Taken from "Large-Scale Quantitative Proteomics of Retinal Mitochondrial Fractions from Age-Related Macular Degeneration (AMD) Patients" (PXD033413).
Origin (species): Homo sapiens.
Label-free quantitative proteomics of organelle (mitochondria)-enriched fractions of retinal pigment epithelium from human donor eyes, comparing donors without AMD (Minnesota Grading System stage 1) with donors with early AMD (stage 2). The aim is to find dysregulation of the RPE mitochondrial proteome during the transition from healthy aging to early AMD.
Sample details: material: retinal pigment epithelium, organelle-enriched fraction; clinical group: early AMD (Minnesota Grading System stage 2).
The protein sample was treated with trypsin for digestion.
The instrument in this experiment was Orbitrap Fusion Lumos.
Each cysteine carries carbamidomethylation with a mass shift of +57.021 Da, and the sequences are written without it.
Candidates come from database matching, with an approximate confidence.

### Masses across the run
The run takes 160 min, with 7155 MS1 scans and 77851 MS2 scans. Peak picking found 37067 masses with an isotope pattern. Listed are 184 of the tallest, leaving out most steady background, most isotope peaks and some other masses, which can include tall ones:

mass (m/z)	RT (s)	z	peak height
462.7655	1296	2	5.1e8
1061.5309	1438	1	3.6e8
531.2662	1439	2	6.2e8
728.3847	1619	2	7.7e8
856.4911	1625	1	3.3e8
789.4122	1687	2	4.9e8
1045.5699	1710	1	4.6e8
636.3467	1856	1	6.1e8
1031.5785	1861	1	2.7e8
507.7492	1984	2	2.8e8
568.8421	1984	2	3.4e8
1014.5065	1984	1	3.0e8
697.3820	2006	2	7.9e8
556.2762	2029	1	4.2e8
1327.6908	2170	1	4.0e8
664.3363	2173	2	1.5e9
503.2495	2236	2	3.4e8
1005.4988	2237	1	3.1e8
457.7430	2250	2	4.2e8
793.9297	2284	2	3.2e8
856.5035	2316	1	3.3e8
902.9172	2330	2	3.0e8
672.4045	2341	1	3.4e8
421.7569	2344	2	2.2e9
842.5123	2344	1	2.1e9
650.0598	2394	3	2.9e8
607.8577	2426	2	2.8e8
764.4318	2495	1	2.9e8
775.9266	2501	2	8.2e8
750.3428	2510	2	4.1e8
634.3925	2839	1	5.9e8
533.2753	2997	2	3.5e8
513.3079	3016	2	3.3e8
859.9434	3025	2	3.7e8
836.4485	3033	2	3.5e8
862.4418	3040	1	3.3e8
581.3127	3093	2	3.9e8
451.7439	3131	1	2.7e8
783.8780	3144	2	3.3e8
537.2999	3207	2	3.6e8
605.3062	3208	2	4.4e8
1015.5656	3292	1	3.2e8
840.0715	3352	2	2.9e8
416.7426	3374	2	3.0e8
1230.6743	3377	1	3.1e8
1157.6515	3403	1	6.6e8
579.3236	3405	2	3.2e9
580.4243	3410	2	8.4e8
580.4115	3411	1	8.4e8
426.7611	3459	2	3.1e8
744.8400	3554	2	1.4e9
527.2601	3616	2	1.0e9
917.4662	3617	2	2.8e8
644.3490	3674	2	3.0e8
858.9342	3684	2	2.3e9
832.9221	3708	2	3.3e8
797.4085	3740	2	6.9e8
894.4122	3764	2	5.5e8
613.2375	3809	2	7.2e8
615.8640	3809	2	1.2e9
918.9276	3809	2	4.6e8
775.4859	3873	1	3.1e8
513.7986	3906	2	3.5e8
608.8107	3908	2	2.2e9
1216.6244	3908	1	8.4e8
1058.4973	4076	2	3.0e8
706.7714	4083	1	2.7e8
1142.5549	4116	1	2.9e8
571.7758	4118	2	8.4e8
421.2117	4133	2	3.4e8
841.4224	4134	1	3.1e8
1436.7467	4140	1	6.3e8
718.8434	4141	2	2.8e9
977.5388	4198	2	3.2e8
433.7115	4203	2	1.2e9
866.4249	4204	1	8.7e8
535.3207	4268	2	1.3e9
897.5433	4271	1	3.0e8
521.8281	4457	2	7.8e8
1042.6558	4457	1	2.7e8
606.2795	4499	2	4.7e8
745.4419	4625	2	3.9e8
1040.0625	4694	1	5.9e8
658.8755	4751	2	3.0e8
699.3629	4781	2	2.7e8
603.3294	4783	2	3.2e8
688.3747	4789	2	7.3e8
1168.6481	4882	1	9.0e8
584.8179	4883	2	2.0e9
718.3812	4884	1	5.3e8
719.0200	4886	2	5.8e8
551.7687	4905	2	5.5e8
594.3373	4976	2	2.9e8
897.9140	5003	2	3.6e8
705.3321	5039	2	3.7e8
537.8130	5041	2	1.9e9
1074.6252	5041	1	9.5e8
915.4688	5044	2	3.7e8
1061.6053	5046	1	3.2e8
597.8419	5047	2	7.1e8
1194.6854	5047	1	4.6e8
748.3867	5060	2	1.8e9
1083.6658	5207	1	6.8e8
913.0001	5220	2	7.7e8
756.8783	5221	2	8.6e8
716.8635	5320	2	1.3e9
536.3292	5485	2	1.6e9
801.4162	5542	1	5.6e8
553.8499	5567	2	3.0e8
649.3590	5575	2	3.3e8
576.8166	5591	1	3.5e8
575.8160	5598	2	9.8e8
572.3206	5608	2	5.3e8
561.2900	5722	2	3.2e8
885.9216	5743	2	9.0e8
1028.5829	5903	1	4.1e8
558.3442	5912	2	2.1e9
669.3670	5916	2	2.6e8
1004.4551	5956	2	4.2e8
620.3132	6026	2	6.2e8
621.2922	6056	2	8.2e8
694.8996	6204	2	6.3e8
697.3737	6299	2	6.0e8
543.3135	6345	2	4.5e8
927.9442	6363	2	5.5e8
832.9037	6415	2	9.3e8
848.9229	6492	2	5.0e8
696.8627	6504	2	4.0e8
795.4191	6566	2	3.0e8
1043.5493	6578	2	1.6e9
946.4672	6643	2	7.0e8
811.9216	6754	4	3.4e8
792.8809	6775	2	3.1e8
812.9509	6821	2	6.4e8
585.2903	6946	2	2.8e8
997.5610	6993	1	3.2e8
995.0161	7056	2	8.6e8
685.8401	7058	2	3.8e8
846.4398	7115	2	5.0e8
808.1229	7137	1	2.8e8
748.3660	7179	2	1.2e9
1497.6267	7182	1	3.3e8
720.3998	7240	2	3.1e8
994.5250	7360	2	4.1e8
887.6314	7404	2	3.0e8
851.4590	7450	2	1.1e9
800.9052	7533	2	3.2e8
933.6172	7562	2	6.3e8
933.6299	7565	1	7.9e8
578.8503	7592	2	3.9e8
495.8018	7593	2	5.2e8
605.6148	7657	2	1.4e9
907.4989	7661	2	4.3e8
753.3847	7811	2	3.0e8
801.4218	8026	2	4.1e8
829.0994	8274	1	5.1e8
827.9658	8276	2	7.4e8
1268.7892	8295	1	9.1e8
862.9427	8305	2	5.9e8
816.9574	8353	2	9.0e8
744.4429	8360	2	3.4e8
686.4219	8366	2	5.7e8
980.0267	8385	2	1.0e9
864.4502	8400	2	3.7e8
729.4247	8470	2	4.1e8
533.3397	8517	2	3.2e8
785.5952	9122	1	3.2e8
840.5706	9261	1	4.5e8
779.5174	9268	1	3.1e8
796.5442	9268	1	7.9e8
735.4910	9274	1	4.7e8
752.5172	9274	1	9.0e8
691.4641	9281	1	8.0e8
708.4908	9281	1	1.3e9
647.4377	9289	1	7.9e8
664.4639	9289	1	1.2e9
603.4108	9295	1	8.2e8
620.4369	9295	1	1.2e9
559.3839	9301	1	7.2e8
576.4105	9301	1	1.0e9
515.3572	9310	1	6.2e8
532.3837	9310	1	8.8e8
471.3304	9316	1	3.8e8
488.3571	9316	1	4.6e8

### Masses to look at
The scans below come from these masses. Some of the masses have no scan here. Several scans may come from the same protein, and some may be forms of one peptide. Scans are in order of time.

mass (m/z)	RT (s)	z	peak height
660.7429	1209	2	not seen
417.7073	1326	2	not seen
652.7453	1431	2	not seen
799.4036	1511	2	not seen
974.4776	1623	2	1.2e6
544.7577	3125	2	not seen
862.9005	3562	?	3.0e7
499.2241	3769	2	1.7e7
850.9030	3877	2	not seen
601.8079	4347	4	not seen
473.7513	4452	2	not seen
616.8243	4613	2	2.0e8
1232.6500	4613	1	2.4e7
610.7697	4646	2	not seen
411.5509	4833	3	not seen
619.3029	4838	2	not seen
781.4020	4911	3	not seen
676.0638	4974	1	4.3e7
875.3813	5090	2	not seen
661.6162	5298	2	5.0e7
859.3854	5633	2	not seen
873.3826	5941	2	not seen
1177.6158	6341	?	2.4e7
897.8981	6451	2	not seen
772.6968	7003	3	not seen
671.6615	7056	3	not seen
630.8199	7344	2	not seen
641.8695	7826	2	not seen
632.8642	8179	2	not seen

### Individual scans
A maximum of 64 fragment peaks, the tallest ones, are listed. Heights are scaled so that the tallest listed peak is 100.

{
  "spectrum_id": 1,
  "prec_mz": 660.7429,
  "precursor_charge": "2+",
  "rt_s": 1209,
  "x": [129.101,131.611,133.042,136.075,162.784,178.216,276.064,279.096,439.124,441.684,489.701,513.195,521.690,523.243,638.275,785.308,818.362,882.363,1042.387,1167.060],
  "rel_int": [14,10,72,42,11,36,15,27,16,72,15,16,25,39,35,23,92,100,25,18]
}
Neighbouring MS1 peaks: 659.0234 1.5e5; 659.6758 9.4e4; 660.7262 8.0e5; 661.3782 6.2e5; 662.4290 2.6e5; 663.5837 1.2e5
Peak identities:
523.24 → y5
638.28 → y6
785.31 → y7
882.36 → y8
441.68 → y8++
1042.39 → y9
279.10 → b2
439.12 → b3
818.36 → y8-CH4SO
513.20 → y9-NH3++
276.06 → internal-DC
133.04 → Imm-C(cam)
136.08 → Imm-Y
First choice: YDCPM[Oxidation]DSSSSR
Match probability: 99%
Protein: Phosphatidylinositol 4-kinase type 2-alpha (PI4K2A, Q9BTU6)

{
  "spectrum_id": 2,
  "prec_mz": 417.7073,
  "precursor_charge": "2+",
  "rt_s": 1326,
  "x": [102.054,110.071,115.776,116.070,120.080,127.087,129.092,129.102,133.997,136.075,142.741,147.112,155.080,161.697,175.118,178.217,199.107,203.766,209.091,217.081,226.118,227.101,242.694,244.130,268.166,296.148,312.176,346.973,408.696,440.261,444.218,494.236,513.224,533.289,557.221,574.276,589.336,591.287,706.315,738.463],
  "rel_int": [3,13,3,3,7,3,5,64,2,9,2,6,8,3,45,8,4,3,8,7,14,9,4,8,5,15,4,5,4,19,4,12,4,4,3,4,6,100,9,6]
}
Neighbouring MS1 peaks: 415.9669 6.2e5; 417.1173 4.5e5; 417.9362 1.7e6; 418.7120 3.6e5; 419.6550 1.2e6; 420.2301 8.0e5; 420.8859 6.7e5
Peak identities:
175.12 → y1
494.24 → y4
591.29 → y5
296.15 → y5++
706.32 → y6
244.13 → b2
226.12 → b2-H2O
227.10 → b2-NH3
127.09 → internal-PG-CO
155.08 → internal-PG
120.08 → Imm-F
First choice: KDPGFDR
Match probability: 99%
Protein: Phosphatidylinositol 4-kinase type 2-alpha (PI4K2A, Q9BTU6)

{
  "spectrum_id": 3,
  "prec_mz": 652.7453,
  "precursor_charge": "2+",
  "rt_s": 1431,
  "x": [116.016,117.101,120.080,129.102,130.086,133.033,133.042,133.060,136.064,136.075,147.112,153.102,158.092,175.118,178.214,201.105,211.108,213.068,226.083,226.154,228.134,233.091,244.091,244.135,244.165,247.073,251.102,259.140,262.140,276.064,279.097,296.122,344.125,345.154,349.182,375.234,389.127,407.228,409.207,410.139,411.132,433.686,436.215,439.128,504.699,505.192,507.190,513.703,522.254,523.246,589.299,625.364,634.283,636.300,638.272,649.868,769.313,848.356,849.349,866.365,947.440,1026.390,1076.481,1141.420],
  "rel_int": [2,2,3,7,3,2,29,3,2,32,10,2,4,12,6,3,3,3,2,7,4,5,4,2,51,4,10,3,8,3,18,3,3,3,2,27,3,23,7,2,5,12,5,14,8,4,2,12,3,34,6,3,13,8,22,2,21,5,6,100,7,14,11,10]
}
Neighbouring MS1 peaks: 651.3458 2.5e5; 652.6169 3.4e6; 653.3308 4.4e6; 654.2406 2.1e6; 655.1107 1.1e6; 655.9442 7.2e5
Relative to scan 1, the neutral mass is about 16.00 Da lighter. The peaks in common include that scan's b2, b3, y5 and y6. Moved by the same mass, divided by the ion's charge: that scan's y7 to 769.31, y8 to 866.37, y8++ to 433.69, y9 to 1026.39.
Peak identities:
175.12 → y1
349.18 → y3
436.22 → y4
523.25 → y5
638.27 → y6
769.31 → y7
866.37 → y8
433.69 → y8++
1026.39 → y9
513.70 → y9++
1141.42 → y10
279.10 → b2
439.13 → b3
158.09 → y1-NH3
848.36 → y8-H2O
504.70 → y9-H2O++
505.19 → y9-NH3++
251.10 → a2
411.13 → a3
247.07 → internal-MD
276.06 → internal-DC
344.13 → internal-PMD
389.13 → internal-CPM
133.04 → Imm-C(cam)
136.08 → Imm-Y
First choice: YDCPMDSSSSR
Match probability: 99%
Protein: Phosphatidylinositol 4-kinase type 2-alpha (PI4K2A, Q9BTU6)

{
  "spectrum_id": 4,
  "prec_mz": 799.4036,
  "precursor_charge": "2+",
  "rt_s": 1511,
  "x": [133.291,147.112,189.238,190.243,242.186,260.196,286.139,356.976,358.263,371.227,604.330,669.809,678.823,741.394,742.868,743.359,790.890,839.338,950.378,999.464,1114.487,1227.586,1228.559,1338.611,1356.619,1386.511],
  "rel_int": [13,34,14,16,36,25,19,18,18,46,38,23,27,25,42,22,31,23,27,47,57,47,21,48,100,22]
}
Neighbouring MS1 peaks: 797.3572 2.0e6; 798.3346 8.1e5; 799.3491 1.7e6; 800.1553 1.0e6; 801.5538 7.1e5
Peak identities:
147.11 → y1
260.20 → y2
604.33 → y5
741.39 → y6
999.46 → y8
1114.49 → y9
1227.59 → y10
1356.62 → y11
678.82 → y11++
742.87 → y12++
242.19 → b2
371.23 → b3
1338.61 → b11
669.81 → b11++
790.89 → precursor-NH3++
First choice: LKELDEEHSQELK
Match probability: 99%
Protein: STE20-like serine/threonine-protein kinase (SLK, Q9H2G2)

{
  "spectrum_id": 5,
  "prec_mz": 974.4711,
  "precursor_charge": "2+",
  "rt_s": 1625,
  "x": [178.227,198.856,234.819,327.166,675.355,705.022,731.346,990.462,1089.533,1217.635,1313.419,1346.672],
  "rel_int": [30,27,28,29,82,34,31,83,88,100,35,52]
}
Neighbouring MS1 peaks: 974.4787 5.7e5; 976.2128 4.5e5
Peak identities:
675.36 → y5
990.46 → y8
1089.53 → y9
1217.64 → y10
1346.67 → y11
327.17 → b3-H2O
First choice: SKEEQEKVEADMIQQR
Match probability: 90%
Protein: Small ribosomal subunit protein uS5m (MRPS5, P82675)

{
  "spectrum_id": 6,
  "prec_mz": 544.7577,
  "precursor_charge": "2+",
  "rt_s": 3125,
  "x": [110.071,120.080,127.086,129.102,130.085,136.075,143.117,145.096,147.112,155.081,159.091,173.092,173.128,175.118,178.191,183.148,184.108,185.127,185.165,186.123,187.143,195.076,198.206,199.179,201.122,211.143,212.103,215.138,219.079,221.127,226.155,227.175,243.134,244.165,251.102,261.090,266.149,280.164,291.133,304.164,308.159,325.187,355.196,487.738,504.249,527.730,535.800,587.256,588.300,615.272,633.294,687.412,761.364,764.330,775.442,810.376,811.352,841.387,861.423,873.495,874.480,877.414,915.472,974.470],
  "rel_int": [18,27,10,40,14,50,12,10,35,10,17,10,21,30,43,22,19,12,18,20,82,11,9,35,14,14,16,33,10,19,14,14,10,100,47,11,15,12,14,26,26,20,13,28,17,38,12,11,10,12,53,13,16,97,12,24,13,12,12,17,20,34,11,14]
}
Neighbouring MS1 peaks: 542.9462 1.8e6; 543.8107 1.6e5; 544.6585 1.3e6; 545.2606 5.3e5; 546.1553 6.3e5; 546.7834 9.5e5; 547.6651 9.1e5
Peak identities:
147.11 → y1
244.17 → y2
504.25 → y4
633.29 → y5
764.33 → y6
877.41 → y7
974.47 → y8
487.74 → y8++
212.10 → b2
325.19 → b3
129.10 → y1-H2O
130.09 → y1-NH3
226.16 → y2-H2O
355.20 → y3-H2O
615.27 → y5-H2O
195.08 → b2-NH3
308.16 → b3-NH3
184.11 → a2
First choice: NPLMEMEPK
Match probability: 99%
Protein: Rho guanine nucleotide exchange factor 10-like protein (ARHGEF10L, Q9HCE6)

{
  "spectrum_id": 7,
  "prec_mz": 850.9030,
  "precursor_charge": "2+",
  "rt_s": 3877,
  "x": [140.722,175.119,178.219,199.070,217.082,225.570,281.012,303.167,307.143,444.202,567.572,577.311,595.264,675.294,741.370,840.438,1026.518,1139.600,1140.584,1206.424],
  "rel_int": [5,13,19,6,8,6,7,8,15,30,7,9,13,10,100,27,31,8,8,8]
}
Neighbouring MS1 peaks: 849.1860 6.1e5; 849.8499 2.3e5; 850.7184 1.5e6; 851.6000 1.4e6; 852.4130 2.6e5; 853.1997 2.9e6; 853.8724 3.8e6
Peak identities:
307.14 → y2
444.20 → y3
741.37 → y6
840.44 → y7
1026.52 → y8
1139.60 → y9
217.08 → b2
675.29 → b7
199.07 → b2-H2O
595.26 → internal-PSIHC
First choice: DTGSSNLWVPSIHCK
Match probability: 99%
Protein: Cathepsin D (CTSD, P07339)

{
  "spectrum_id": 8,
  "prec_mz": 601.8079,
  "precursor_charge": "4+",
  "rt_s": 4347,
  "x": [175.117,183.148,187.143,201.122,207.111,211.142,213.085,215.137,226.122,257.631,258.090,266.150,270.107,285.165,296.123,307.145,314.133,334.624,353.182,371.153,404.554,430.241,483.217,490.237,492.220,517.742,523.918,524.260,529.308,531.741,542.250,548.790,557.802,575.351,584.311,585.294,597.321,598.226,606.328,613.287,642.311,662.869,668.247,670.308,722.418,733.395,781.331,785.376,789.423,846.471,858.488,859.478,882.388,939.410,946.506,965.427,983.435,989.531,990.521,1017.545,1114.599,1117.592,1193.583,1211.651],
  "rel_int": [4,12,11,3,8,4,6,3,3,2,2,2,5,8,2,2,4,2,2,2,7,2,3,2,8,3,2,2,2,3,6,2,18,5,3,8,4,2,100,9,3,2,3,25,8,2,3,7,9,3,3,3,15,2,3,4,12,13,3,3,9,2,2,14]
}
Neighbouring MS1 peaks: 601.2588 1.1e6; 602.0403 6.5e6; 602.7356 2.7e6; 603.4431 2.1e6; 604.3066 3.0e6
Peak identities:
175.12 → y1
575.35 → y5
722.42 → y6
859.48 → y7
430.24 → y7++
946.51 → y8
1017.55 → y9
1114.60 → y10
557.80 → y10++
1211.65 → y11
606.33 → y11++
404.55 → y11+++
662.87 → y12++
285.17 → b2
542.25 → b4
613.29 → b5
307.15 → b5++
670.31 → b6
882.39 → b8
983.44 → b9
492.22 → b9++
597.32 → y11-H2O++
965.43 → b9-H2O
483.22 → b9-H2O++
531.74 → b10-H2O++
585.29 → a5
642.31 → a6
183.15 → internal-PI-CO
201.12 → internal-SL
211.14 → internal-PI
213.09 → internal-PD
258.09 → internal-PC
266.15 → internal-PPA
270.11 → internal-GPD
296.12 → internal-PDT-H2O
314.13 → internal-PDT
353.18 → internal-PPAS
371.15 → internal-GPDT
490.24 → internal-PPASH
598.23 → internal-PCAGPD
First choice: RQPCAGPDTPIPPASHFSLSLR
Match probability: 99%
Protein: Inositol polyphosphate 5-phosphatase K (INPP5K, Q9BT40)

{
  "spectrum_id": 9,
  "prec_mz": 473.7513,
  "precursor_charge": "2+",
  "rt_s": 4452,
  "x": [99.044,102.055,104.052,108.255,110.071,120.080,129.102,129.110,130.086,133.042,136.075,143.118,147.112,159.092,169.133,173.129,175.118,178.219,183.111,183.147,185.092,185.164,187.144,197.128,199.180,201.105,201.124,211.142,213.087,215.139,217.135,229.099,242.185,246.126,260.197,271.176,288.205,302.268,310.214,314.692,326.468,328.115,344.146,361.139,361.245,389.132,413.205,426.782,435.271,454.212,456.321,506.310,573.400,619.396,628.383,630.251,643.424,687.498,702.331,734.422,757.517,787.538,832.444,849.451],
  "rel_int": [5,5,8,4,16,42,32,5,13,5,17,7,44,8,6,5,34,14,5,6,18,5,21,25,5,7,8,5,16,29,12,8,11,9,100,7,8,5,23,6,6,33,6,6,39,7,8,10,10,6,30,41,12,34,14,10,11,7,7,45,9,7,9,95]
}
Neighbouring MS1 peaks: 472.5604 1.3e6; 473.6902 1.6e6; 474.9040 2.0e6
Peak identities:
175.12 → y1
288.21 → y2
435.27 → y3
506.31 → y4
619.40 → y5
734.42 → y6
849.45 → y7
213.09 → b2
328.12 → b3
271.18 → y2-NH3
185.09 → a2
344.15 → internal-DDL
120.08 → Imm-F
First choice: PDDLAFLR
Match probability: 99%
Protein: Mannosyl-oligosaccharide glucosidase (MOGS, Q13724)

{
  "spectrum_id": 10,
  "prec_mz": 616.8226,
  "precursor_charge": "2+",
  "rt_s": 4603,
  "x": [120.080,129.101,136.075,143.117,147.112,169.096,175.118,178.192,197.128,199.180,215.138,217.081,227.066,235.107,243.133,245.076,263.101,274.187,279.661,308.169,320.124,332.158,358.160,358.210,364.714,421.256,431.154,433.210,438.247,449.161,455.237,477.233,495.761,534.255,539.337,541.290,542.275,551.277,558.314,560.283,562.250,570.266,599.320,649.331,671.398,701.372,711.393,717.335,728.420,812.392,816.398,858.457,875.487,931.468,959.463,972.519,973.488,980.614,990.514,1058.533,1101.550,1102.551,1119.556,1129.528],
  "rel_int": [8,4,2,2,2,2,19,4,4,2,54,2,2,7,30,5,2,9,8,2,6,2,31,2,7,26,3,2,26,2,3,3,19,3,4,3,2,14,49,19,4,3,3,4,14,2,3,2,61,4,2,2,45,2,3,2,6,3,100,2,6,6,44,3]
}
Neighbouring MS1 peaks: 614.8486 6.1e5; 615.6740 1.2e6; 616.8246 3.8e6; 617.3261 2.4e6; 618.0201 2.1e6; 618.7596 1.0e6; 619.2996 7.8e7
Peak identities:
175.12 → y1
274.19 → y2
421.26 → y3
558.31 → y4
671.40 → y5
728.42 → y6
364.71 → y6++
875.49 → y7
438.25 → y7++
990.51 → y8
495.76 → y8++
1119.56 → y9
560.28 → y9++
243.13 → b2
358.16 → b3
562.25 → b5
812.39 → b7
959.46 → b8
1058.53 → b9
541.29 → y4-NH3
711.39 → y6-NH3
858.46 → y7-NH3
973.49 → y8-NH3
1101.55 → y9-H2O
551.28 → y9-H2O++
215.14 → a2
534.26 → a5
931.47 → a8
217.08 → internal-ED-CO
227.07 → internal-ED-H2O
235.11 → internal-DF-CO
245.08 → internal-ED
263.10 → internal-DF
308.17 → internal-GLH
320.12 → internal-DFG
433.21 → internal-DFGL
455.24 → internal-FGLH
120.08 → Imm-F
1102.55 → y9-H2O isotope
First choice: IEDFGLHFVR
Match probability: 99%
Protein: Inositol polyphosphate 5-phosphatase K (INPP5K, Q9BT40)

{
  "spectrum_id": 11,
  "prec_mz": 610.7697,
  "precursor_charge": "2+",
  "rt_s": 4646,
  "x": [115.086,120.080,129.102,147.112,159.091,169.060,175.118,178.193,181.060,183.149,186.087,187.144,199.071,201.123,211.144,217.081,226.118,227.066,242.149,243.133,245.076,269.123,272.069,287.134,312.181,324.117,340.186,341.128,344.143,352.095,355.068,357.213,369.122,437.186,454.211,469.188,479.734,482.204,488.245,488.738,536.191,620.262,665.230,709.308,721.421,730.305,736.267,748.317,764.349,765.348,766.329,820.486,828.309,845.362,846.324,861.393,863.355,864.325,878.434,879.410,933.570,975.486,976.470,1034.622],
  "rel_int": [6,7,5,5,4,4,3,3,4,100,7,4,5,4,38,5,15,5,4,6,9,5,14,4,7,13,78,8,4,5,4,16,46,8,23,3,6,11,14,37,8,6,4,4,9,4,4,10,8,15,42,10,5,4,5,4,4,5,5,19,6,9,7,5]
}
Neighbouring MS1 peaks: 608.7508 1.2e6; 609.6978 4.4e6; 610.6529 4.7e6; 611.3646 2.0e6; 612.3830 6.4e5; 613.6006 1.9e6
Peak identities:
357.21 → y3
709.31 → y6
766.33 → y7
879.41 → y8
976.47 → y9
245.08 → b2
665.23 → b6
736.27 → b7
864.33 → b8
242.15 → y2-H2O
243.13 → y2-NH3
340.19 → y3-NH3
748.32 → y7-H2O
861.39 → y8-H2O
227.07 → b2-H2O
324.12 → b3-H2O
846.32 → b8-H2O
217.08 → a2
620.26 → internal-PLGE[Cation:Al]AQ
First choice: EDPLGEAQPQI and an aluminium ion in place of three protons (+23.958 Da), position not fixed by the fragments
Match probability: 90%
Protein: Inositol polyphosphate 5-phosphatase K (INPP5K, Q9BT40)

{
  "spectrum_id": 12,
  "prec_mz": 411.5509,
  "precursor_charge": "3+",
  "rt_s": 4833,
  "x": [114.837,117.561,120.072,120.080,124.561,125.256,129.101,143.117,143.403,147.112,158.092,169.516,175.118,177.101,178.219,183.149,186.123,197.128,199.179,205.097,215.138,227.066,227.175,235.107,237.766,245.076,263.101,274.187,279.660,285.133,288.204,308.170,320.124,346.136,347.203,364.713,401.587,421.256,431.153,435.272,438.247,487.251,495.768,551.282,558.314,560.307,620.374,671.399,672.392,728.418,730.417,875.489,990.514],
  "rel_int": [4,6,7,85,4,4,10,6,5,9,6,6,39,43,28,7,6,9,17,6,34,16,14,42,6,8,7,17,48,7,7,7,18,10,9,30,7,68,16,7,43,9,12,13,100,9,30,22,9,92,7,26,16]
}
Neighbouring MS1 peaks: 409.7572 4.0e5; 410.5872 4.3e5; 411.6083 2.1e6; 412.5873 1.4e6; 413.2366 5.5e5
Same neutral mass as scan 10, in a different charge state, but 4 min later. Shared peaks include scan 10's y3, y4, y5, y6, y6++, y7, y7++ and y8.
Peak identities:
175.12 → y1
274.19 → y2
421.26 → y3
558.31 → y4
279.66 → y4++
671.40 → y5
728.42 → y6
364.71 → y6++
875.49 → y7
438.25 → y7++
990.51 → y8
158.09 → y1-NH3
487.25 → y8-NH3++
551.28 → y9-H2O++
215.14 → a2
177.10 → internal-FG-CO
205.10 → internal-FG
227.07 → internal-ED-H2O
235.11 → internal-DF-CO
245.08 → internal-ED
263.10 → internal-DF
285.13 → internal-HF
308.17 → internal-GLH
320.12 → internal-DFG
120.08 → Imm-F
First choice: IEDFGLHFVR
Match probability: 99%
Protein: Inositol polyphosphate 5-phosphatase K (INPP5K, Q9BT40)

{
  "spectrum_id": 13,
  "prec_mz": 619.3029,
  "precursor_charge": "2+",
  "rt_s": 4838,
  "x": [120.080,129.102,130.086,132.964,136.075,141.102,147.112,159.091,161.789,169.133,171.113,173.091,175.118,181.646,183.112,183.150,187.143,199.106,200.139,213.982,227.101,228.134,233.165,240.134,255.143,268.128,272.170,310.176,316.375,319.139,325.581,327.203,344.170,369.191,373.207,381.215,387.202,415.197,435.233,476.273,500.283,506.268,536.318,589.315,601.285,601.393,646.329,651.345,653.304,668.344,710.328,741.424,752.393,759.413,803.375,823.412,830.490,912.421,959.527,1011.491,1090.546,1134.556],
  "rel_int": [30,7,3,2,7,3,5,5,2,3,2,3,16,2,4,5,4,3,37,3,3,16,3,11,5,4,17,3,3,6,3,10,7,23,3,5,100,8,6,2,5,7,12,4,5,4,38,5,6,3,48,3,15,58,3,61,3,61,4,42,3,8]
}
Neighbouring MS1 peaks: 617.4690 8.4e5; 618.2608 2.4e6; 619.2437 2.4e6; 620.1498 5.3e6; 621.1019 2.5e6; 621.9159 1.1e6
Peak identities:
175.12 → y1
272.17 → y2
435.23 → y3
506.27 → y4
653.30 → y5
710.33 → y6
823.41 → y7
1090.55 → y10
415.20 → b4
803.38 → b8
255.14 → y2-NH3
646.33 → y6-CH4SO
759.41 → y7-CH4SO
387.20 → a4
268.13 → internal-D[Dehydrated]GI
381.22 → internal-D[Dehydrated]GIL
120.08 → Imm-F
136.08 → Imm-Y
First choice: FD[Dehydrated]GILGM[Oxidation]AYPR
Match probability: 85%
Protein: Cathepsin D (CTSD, P07339)

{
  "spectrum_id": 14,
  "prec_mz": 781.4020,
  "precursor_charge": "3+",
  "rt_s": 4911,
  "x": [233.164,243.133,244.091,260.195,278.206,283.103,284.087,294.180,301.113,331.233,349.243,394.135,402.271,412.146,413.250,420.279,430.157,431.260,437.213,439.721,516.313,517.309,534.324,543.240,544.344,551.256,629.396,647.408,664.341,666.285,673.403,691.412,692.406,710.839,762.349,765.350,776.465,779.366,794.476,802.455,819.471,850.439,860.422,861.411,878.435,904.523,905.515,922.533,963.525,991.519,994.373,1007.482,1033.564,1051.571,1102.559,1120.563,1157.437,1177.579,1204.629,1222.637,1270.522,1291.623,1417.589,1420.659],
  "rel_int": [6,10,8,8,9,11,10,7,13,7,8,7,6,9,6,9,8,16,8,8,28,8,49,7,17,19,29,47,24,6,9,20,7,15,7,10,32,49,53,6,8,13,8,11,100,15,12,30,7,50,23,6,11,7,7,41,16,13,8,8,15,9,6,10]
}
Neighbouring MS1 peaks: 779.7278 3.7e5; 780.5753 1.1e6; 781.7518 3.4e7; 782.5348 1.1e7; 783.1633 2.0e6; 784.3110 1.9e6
Peak identities: -
First choice: unknown

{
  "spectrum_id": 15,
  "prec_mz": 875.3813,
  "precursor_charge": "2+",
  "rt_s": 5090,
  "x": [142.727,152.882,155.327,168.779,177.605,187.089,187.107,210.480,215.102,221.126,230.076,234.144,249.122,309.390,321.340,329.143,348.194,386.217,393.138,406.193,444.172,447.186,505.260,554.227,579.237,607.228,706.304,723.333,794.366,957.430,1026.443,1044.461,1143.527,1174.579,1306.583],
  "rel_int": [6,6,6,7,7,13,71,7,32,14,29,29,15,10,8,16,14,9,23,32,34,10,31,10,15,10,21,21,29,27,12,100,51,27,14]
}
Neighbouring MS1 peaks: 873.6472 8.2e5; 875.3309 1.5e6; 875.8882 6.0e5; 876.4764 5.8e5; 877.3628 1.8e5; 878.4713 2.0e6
Peak identities:
234.14 → y2
406.19 → y4
505.26 → y5
723.33 → y6
794.37 → y7
957.43 → y8
1044.46 → y9
1143.53 → y10
1306.58 → y11
215.10 → b2
329.14 → b3
444.17 → b4
607.23 → b5
706.30 → b6
1026.44 → y9-H2O
187.11 → a2
579.24 → a5
230.08 → internal-ND
393.14 → internal-NDY
First choice: DVNDYVSYAW[Dioxidation]VGDSK
Match probability: 90%
Protein: Inositol polyphosphate 5-phosphatase K (INPP5K, Q9BT40)

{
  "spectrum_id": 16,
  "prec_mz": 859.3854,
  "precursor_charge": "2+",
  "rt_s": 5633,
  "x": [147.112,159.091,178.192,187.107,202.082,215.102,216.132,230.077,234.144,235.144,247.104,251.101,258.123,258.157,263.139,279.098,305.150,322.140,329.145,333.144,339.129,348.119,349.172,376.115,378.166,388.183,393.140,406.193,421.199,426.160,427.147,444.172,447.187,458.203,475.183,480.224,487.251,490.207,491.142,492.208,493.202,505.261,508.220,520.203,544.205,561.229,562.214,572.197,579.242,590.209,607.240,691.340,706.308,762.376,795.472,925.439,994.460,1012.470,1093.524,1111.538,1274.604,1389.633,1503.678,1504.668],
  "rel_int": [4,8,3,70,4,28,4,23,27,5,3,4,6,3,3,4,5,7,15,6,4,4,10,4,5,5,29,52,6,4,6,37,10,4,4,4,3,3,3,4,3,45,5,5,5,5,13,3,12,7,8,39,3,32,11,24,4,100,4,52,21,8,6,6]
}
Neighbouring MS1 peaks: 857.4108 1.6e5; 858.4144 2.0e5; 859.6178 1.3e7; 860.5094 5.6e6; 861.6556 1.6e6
Relative to scan 15, the neutral mass is about 31.99 Da lighter. Shared peaks include that scan's b2, b3, b4, b5, b6, y2, y4 and y5. Moved by the same mass: that scan's y6 to 691.34, y7 to 762.38, y8 to 925.44, y9 to 1012.47, y10 to 1111.54.
Peak identities:
147.11 → y1
234.14 → y2
349.17 → y3
406.19 → y4
505.26 → y5
691.34 → y6
762.38 → y7
925.44 → y8
1012.47 → y9
1111.54 → y10
1274.60 → y11
1389.63 → y12
1503.68 → y13
215.10 → b2
329.15 → b3
444.17 → b4
607.24 → b5
706.31 → b6
216.13 → y2-H2O
388.18 → y4-H2O
487.25 → y5-H2O
994.46 → y9-H2O
1093.52 → y10-H2O
426.16 → b4-H2O
427.15 → b4-NH3
590.21 → b5-NH3
187.11 → a2
579.24 → a5
202.08 → internal-ND-CO
230.08 → internal-ND
235.14 → internal-YV-CO
251.10 → internal-SY
258.12 → internal-AW
263.14 → internal-YV
279.10 → internal-DY
322.14 → internal-SYA
378.17 → internal-DYV
393.14 → internal-NDY
458.20 → internal-WVGD
492.21 → internal-VNDY
508.22 → internal-SYAW
159.09 → Imm-W
1504.67 → y13 isotope
First choice: DVNDYVSYAWVGDSK
Match probability: 99%
Protein: Inositol polyphosphate 5-phosphatase K (INPP5K, Q9BT40)

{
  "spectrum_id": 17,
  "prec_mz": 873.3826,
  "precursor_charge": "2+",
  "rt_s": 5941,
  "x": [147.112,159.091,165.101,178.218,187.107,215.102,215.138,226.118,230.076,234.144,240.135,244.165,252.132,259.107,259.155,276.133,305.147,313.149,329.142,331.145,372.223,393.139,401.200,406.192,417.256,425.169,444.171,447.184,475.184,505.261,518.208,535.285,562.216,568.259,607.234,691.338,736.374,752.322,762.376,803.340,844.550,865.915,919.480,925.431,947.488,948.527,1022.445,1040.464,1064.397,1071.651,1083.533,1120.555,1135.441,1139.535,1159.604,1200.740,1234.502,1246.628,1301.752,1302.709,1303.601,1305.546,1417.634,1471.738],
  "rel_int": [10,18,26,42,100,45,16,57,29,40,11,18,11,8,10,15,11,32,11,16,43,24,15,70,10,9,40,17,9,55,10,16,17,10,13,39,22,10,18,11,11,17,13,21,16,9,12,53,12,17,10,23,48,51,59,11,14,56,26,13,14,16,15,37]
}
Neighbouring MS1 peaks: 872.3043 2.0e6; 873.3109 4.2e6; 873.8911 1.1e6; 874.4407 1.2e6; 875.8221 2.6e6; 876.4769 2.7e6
Against scan 16, this peptide measures about 27.99 Da heavier. The peaks in common include scan 16's b5, y1, y2, y4, y5, y6, y7 and y8. Shifted by that mass: that scan's y9 to 1040.46, y10 to 1139.54, y12 to 1417.63.
Peak identities:
147.11 → y1
234.14 → y2
406.19 → y4
505.26 → y5
691.34 → y6
762.38 → y7
925.43 → y8
1040.46 → y9
1139.54 → y10
1417.63 → y12
215.10 → b2
329.14 → b3
444.17 → b4
607.23 → b5
1022.45 → y9-H2O
187.11 → a2
393.14 → internal-NDY
159.09 → Imm-W
First choice: DVNDYVS[Formyl]YAWVGDSK
Match probability: 90%
Protein: Inositol polyphosphate 5-phosphatase K (INPP5K, Q9BT40)

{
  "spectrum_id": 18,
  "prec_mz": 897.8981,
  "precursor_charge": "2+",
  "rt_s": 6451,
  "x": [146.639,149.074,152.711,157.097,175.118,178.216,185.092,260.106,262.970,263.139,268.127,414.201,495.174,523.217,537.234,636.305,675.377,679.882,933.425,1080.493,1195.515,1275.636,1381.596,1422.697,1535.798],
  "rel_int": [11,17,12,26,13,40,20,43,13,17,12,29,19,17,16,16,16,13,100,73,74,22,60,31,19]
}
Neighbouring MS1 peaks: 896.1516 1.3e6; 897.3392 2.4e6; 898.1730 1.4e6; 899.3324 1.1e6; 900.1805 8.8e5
Peak identities:
175.12 → y1
495.17 → y3
933.43 → y7
1080.49 → y8
1195.52 → y9
1381.60 → y10
185.09 → b2
414.20 → b4
268.13 → b3-H2O
157.10 → a2
First choice: SPTQWDFPVELCCR
Match probability: 99%
Protein: Trafficking protein particle complex subunit 11 (TRAPPC11, Q7Z392)

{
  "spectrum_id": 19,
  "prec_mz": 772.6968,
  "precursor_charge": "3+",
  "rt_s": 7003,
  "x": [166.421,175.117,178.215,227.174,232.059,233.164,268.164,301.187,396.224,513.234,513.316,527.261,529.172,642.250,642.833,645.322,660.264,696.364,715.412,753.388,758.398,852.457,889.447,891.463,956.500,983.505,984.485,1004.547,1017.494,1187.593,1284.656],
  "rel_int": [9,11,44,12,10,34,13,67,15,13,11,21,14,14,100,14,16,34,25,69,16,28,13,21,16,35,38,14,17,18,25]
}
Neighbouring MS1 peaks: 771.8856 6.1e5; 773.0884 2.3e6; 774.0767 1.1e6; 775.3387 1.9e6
Peak identities:
175.12 → y1
696.36 → y6
753.39 → y7
852.46 → y8
983.51 → y9
1284.66 → y12
642.83 → y12++
660.26 → b6
529.17 → b5-H2O
642.25 → b6-H2O
First choice: EGCEAIVDTGTSLMVGPVD[Dehydrated]EVR
Match probability: 30%
Not ruled out: EGCEAIVDTGTSLMVGPVDE[Dehydrated]VR, 5%
Localization is not certain.
Protein: Cathepsin D (CTSD, P07339), if the peptide is right

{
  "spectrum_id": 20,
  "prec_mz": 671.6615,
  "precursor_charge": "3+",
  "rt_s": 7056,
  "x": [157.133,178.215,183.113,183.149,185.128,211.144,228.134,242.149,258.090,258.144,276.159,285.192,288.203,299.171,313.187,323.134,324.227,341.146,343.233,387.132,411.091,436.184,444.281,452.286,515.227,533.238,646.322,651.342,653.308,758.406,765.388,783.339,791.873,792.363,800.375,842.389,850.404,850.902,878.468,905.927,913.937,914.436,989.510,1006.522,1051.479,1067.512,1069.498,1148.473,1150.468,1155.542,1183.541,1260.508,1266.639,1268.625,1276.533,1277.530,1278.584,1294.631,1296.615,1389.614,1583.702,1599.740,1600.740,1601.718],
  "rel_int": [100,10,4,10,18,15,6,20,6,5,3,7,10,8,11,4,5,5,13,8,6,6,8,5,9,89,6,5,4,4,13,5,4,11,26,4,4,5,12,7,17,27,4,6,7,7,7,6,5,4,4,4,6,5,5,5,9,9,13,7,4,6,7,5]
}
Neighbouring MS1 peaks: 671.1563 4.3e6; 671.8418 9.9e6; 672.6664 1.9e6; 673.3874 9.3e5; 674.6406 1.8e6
Peak identities:
276.16 → y2
436.18 → y3
533.24 → y4
646.32 → y5
1601.72 → y13
850.90 → y14++
185.13 → b2
242.15 → b3
313.19 → b4
258.14 → y2-H2O
515.23 → y4-H2O
1260.51 → y10-H2O
1583.70 → y13-H2O
792.36 → y13-H2O++
842.39 → y14-NH3++
905.93 → y16-H2O++
157.13 → a2
285.19 → a4
183.15 → internal-PL-CO
211.14 → internal-PL
228.13 → internal-GAV
258.09 → internal-PC
299.17 → internal-IQG
324.23 → internal-PLI
387.13 → internal-PCE
452.29 → internal-PLIQ
First choice: AIGAVPLIQGEYMIPCEK plus an aluminium ion in place of three protons (+23.958 Da), site not determined
Match probability: 90%
Protein: Cathepsin D (CTSD, P07339)

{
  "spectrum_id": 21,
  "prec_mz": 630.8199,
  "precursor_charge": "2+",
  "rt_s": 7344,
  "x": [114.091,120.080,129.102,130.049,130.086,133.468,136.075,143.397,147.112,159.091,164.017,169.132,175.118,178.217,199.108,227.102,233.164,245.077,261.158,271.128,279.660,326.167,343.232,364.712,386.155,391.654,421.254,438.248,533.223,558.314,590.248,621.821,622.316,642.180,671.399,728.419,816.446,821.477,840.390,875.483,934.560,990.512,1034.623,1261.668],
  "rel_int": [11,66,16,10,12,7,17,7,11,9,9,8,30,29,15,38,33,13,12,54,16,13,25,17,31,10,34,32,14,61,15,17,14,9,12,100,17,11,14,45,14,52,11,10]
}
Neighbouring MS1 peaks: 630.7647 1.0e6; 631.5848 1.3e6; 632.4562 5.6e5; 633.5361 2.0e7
Compared with scan 12, this peptide measures about 27.99 Da heavier. Shared peaks include scan 12's y3, y4, y5, y6, y6++, y7, y7++ and y8.
Peak identities:
175.12 → y1
421.25 → y3
558.31 → y4
671.40 → y5
728.42 → y6
364.71 → y6++
875.48 → y7
438.25 → y7++
990.51 → y8
271.13 → b2
386.16 → b3
533.22 → b4
590.25 → b5
840.39 → b7
114.09 → a1
621.82 → precursor-H2O++
622.32 → precursor-NH3++
245.08 → internal-ED
120.08 → Imm-F
First choice: [Formyl]-IEDFGLHFVR
Match probability: 90%
Protein: Inositol polyphosphate 5-phosphatase K (INPP5K, Q9BT40)

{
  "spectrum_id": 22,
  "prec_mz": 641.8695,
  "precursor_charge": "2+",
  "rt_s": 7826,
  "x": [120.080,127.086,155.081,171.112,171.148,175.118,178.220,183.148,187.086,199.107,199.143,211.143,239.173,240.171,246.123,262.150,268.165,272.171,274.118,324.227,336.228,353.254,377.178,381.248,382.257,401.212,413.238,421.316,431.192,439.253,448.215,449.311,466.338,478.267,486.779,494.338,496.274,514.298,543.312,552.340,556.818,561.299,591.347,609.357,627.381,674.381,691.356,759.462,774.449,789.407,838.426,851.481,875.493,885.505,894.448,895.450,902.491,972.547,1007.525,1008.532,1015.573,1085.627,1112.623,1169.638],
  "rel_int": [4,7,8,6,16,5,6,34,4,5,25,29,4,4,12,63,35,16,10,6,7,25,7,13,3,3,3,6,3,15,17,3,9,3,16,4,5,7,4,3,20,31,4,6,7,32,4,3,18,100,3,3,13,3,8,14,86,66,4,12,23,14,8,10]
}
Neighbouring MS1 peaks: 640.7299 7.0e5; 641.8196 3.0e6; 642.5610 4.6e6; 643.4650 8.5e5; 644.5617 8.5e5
Peak identities:
175.12 → y1
262.15 → y2
377.18 → y3
448.22 → y4
561.30 → y5
674.38 → y6
789.41 → y7
902.49 → y8
1015.57 → y9
1112.62 → y10
556.82 → y10++
1169.64 → y11
171.11 → b2
268.17 → b3
381.25 → b4
494.34 → b5
609.36 → b6
431.19 → y4-NH3
591.35 → b6-H2O
240.17 → a3
353.25 → a4
466.34 → a5
127.09 → internal-GP-CO
155.08 → internal-GP
183.15 → internal-PL-CO
211.14 → internal-PL
324.23 → internal-PLL
413.24 → internal-DILA
439.25 → internal-PLLD
552.34 → internal-PLLDI
First choice: LGPLLDILADSR
Match probability: 99%
Protein: Mannosyl-oligosaccharide glucosidase (MOGS, Q13724)
Probably mixed in: VVLPTFILEPR/2 at m/z 642.39, with b2 199.14, y2 272.17, y3 401.21, y4 514.30, y5 627.38, y6 774.45, y7 875.49, y8 972.55, y9 1085.63

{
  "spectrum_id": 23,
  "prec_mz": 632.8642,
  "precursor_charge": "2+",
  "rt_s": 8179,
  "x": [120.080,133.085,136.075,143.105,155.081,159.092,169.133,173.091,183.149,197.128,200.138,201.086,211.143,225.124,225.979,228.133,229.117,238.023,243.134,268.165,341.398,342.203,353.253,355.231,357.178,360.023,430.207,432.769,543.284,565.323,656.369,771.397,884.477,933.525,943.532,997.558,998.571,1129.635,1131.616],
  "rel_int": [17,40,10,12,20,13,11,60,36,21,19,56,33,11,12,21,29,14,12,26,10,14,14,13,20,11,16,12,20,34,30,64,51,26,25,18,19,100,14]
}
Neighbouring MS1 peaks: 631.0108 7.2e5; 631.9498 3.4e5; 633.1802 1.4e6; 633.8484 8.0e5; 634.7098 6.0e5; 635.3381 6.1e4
Against scan 22, this peptide measures about 18.01 Da lighter. The peaks in common include scan 22's b3. Moved by the same mass: that scan's y4 to 430.21, y5 to 543.28, y6 to 656.37, y7 to 771.40, y8 to 884.48.
Peak identities:
430.21 → y4
543.28 → y5
656.37 → y6
771.40 → y7
884.48 → y8
997.56 → y9
268.17 → b3
342.20 → internal-LLD
First choice: LGPLLDILAD[Dehydrated]SR
Match probability: 60%
Not ruled out: LGPLLDILADS[Dehydrated]R, 25%
Localization is not certain.
Protein: Mannosyl-oligosaccharide glucosidase (MOGS, Q13724)

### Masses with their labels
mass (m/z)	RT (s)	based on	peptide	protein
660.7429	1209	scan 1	YDCPM[Oxidation]DSSSSR	PI4K2A
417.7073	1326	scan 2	KDPGFDR	PI4K2A
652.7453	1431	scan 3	YDCPMDSSSSR	PI4K2A
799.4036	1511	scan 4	LKELDEEHSQELK	SLK
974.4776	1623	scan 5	SKEEQEKVEADMIQQR	MRPS5
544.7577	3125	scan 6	NPLMEMEPK	ARHGEF10L
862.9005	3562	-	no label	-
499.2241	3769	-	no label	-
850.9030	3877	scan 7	DTGSSNLWVPSIHCK	CTSD
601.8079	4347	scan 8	RQPCAGPDTPIPPASHFSLSLR	INPP5K
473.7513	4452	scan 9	PDDLAFLR	MOGS
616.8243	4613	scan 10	IEDFGLHFVR	INPP5K
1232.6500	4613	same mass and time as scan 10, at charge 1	IEDFGLHFVR	INPP5K
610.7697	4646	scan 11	EDPLGEAQPQI, carrying an aluminium ion in place of three protons (+23.958 Da) at an undetermined site	INPP5K
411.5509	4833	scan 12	IEDFGLHFVR	INPP5K
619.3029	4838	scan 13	FD[Dehydrated]GILGM[Oxidation]AYPR	CTSD
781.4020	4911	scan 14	no label	-
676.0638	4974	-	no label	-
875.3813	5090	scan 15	DVNDYVSYAW[Dioxidation]VGDSK	INPP5K
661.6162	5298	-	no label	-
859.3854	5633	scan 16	DVNDYVSYAWVGDSK	INPP5K
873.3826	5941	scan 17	DVNDYVS[Formyl]YAWVGDSK	INPP5K
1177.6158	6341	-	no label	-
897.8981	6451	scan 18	SPTQWDFPVELCCR	TRAPPC11
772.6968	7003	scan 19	EGCEAIVDTGTSLMVGPVD[Dehydrated]EVR (only a guess)	CTSD, if the peptide is right
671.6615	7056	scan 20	AIGAVPLIQGEYMIPCEK and an aluminium ion in place of three protons (+23.958 Da), position not fixed by the fragments	CTSD
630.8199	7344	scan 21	[Formyl]-IEDFGLHFVR	INPP5K
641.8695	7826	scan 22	LGPLLDILADSR	MOGS
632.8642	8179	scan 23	LGPLLDILAD[Dehydrated]SR (site uncertain)	MOGS

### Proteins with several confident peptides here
- Scans 1, 2 and 3: 2 peptides of Phosphatidylinositol 4-kinase type 2-alpha (PI4K2A, Q9BTU6). These scans cover residues 318-328 and 407-413 of its 479 residues.
- Scans 7, 13 and 20: 3 peptides of Cathepsin D (CTSD, P07339). These scans cover residues 97-111, 195-205 and 314-331 of its 412 residues. Scan 19 may belong here too.
- Scans 8, 10, 11, 12, 15, 16, 17 and 21: 4 peptides of Inositol polyphosphate 5-phosphatase K (INPP5K, Q9BT40). These scans cover residues 197-206, 277-298, 372-386 and 438-448 of its 448 residues.
- Scans 9, 22 and 23: 2 peptides of Mannosyl-oligosaccharide glucosidase (MOGS, Q13724). These scans cover residues 528-535 and 709-720 of its 837 residues.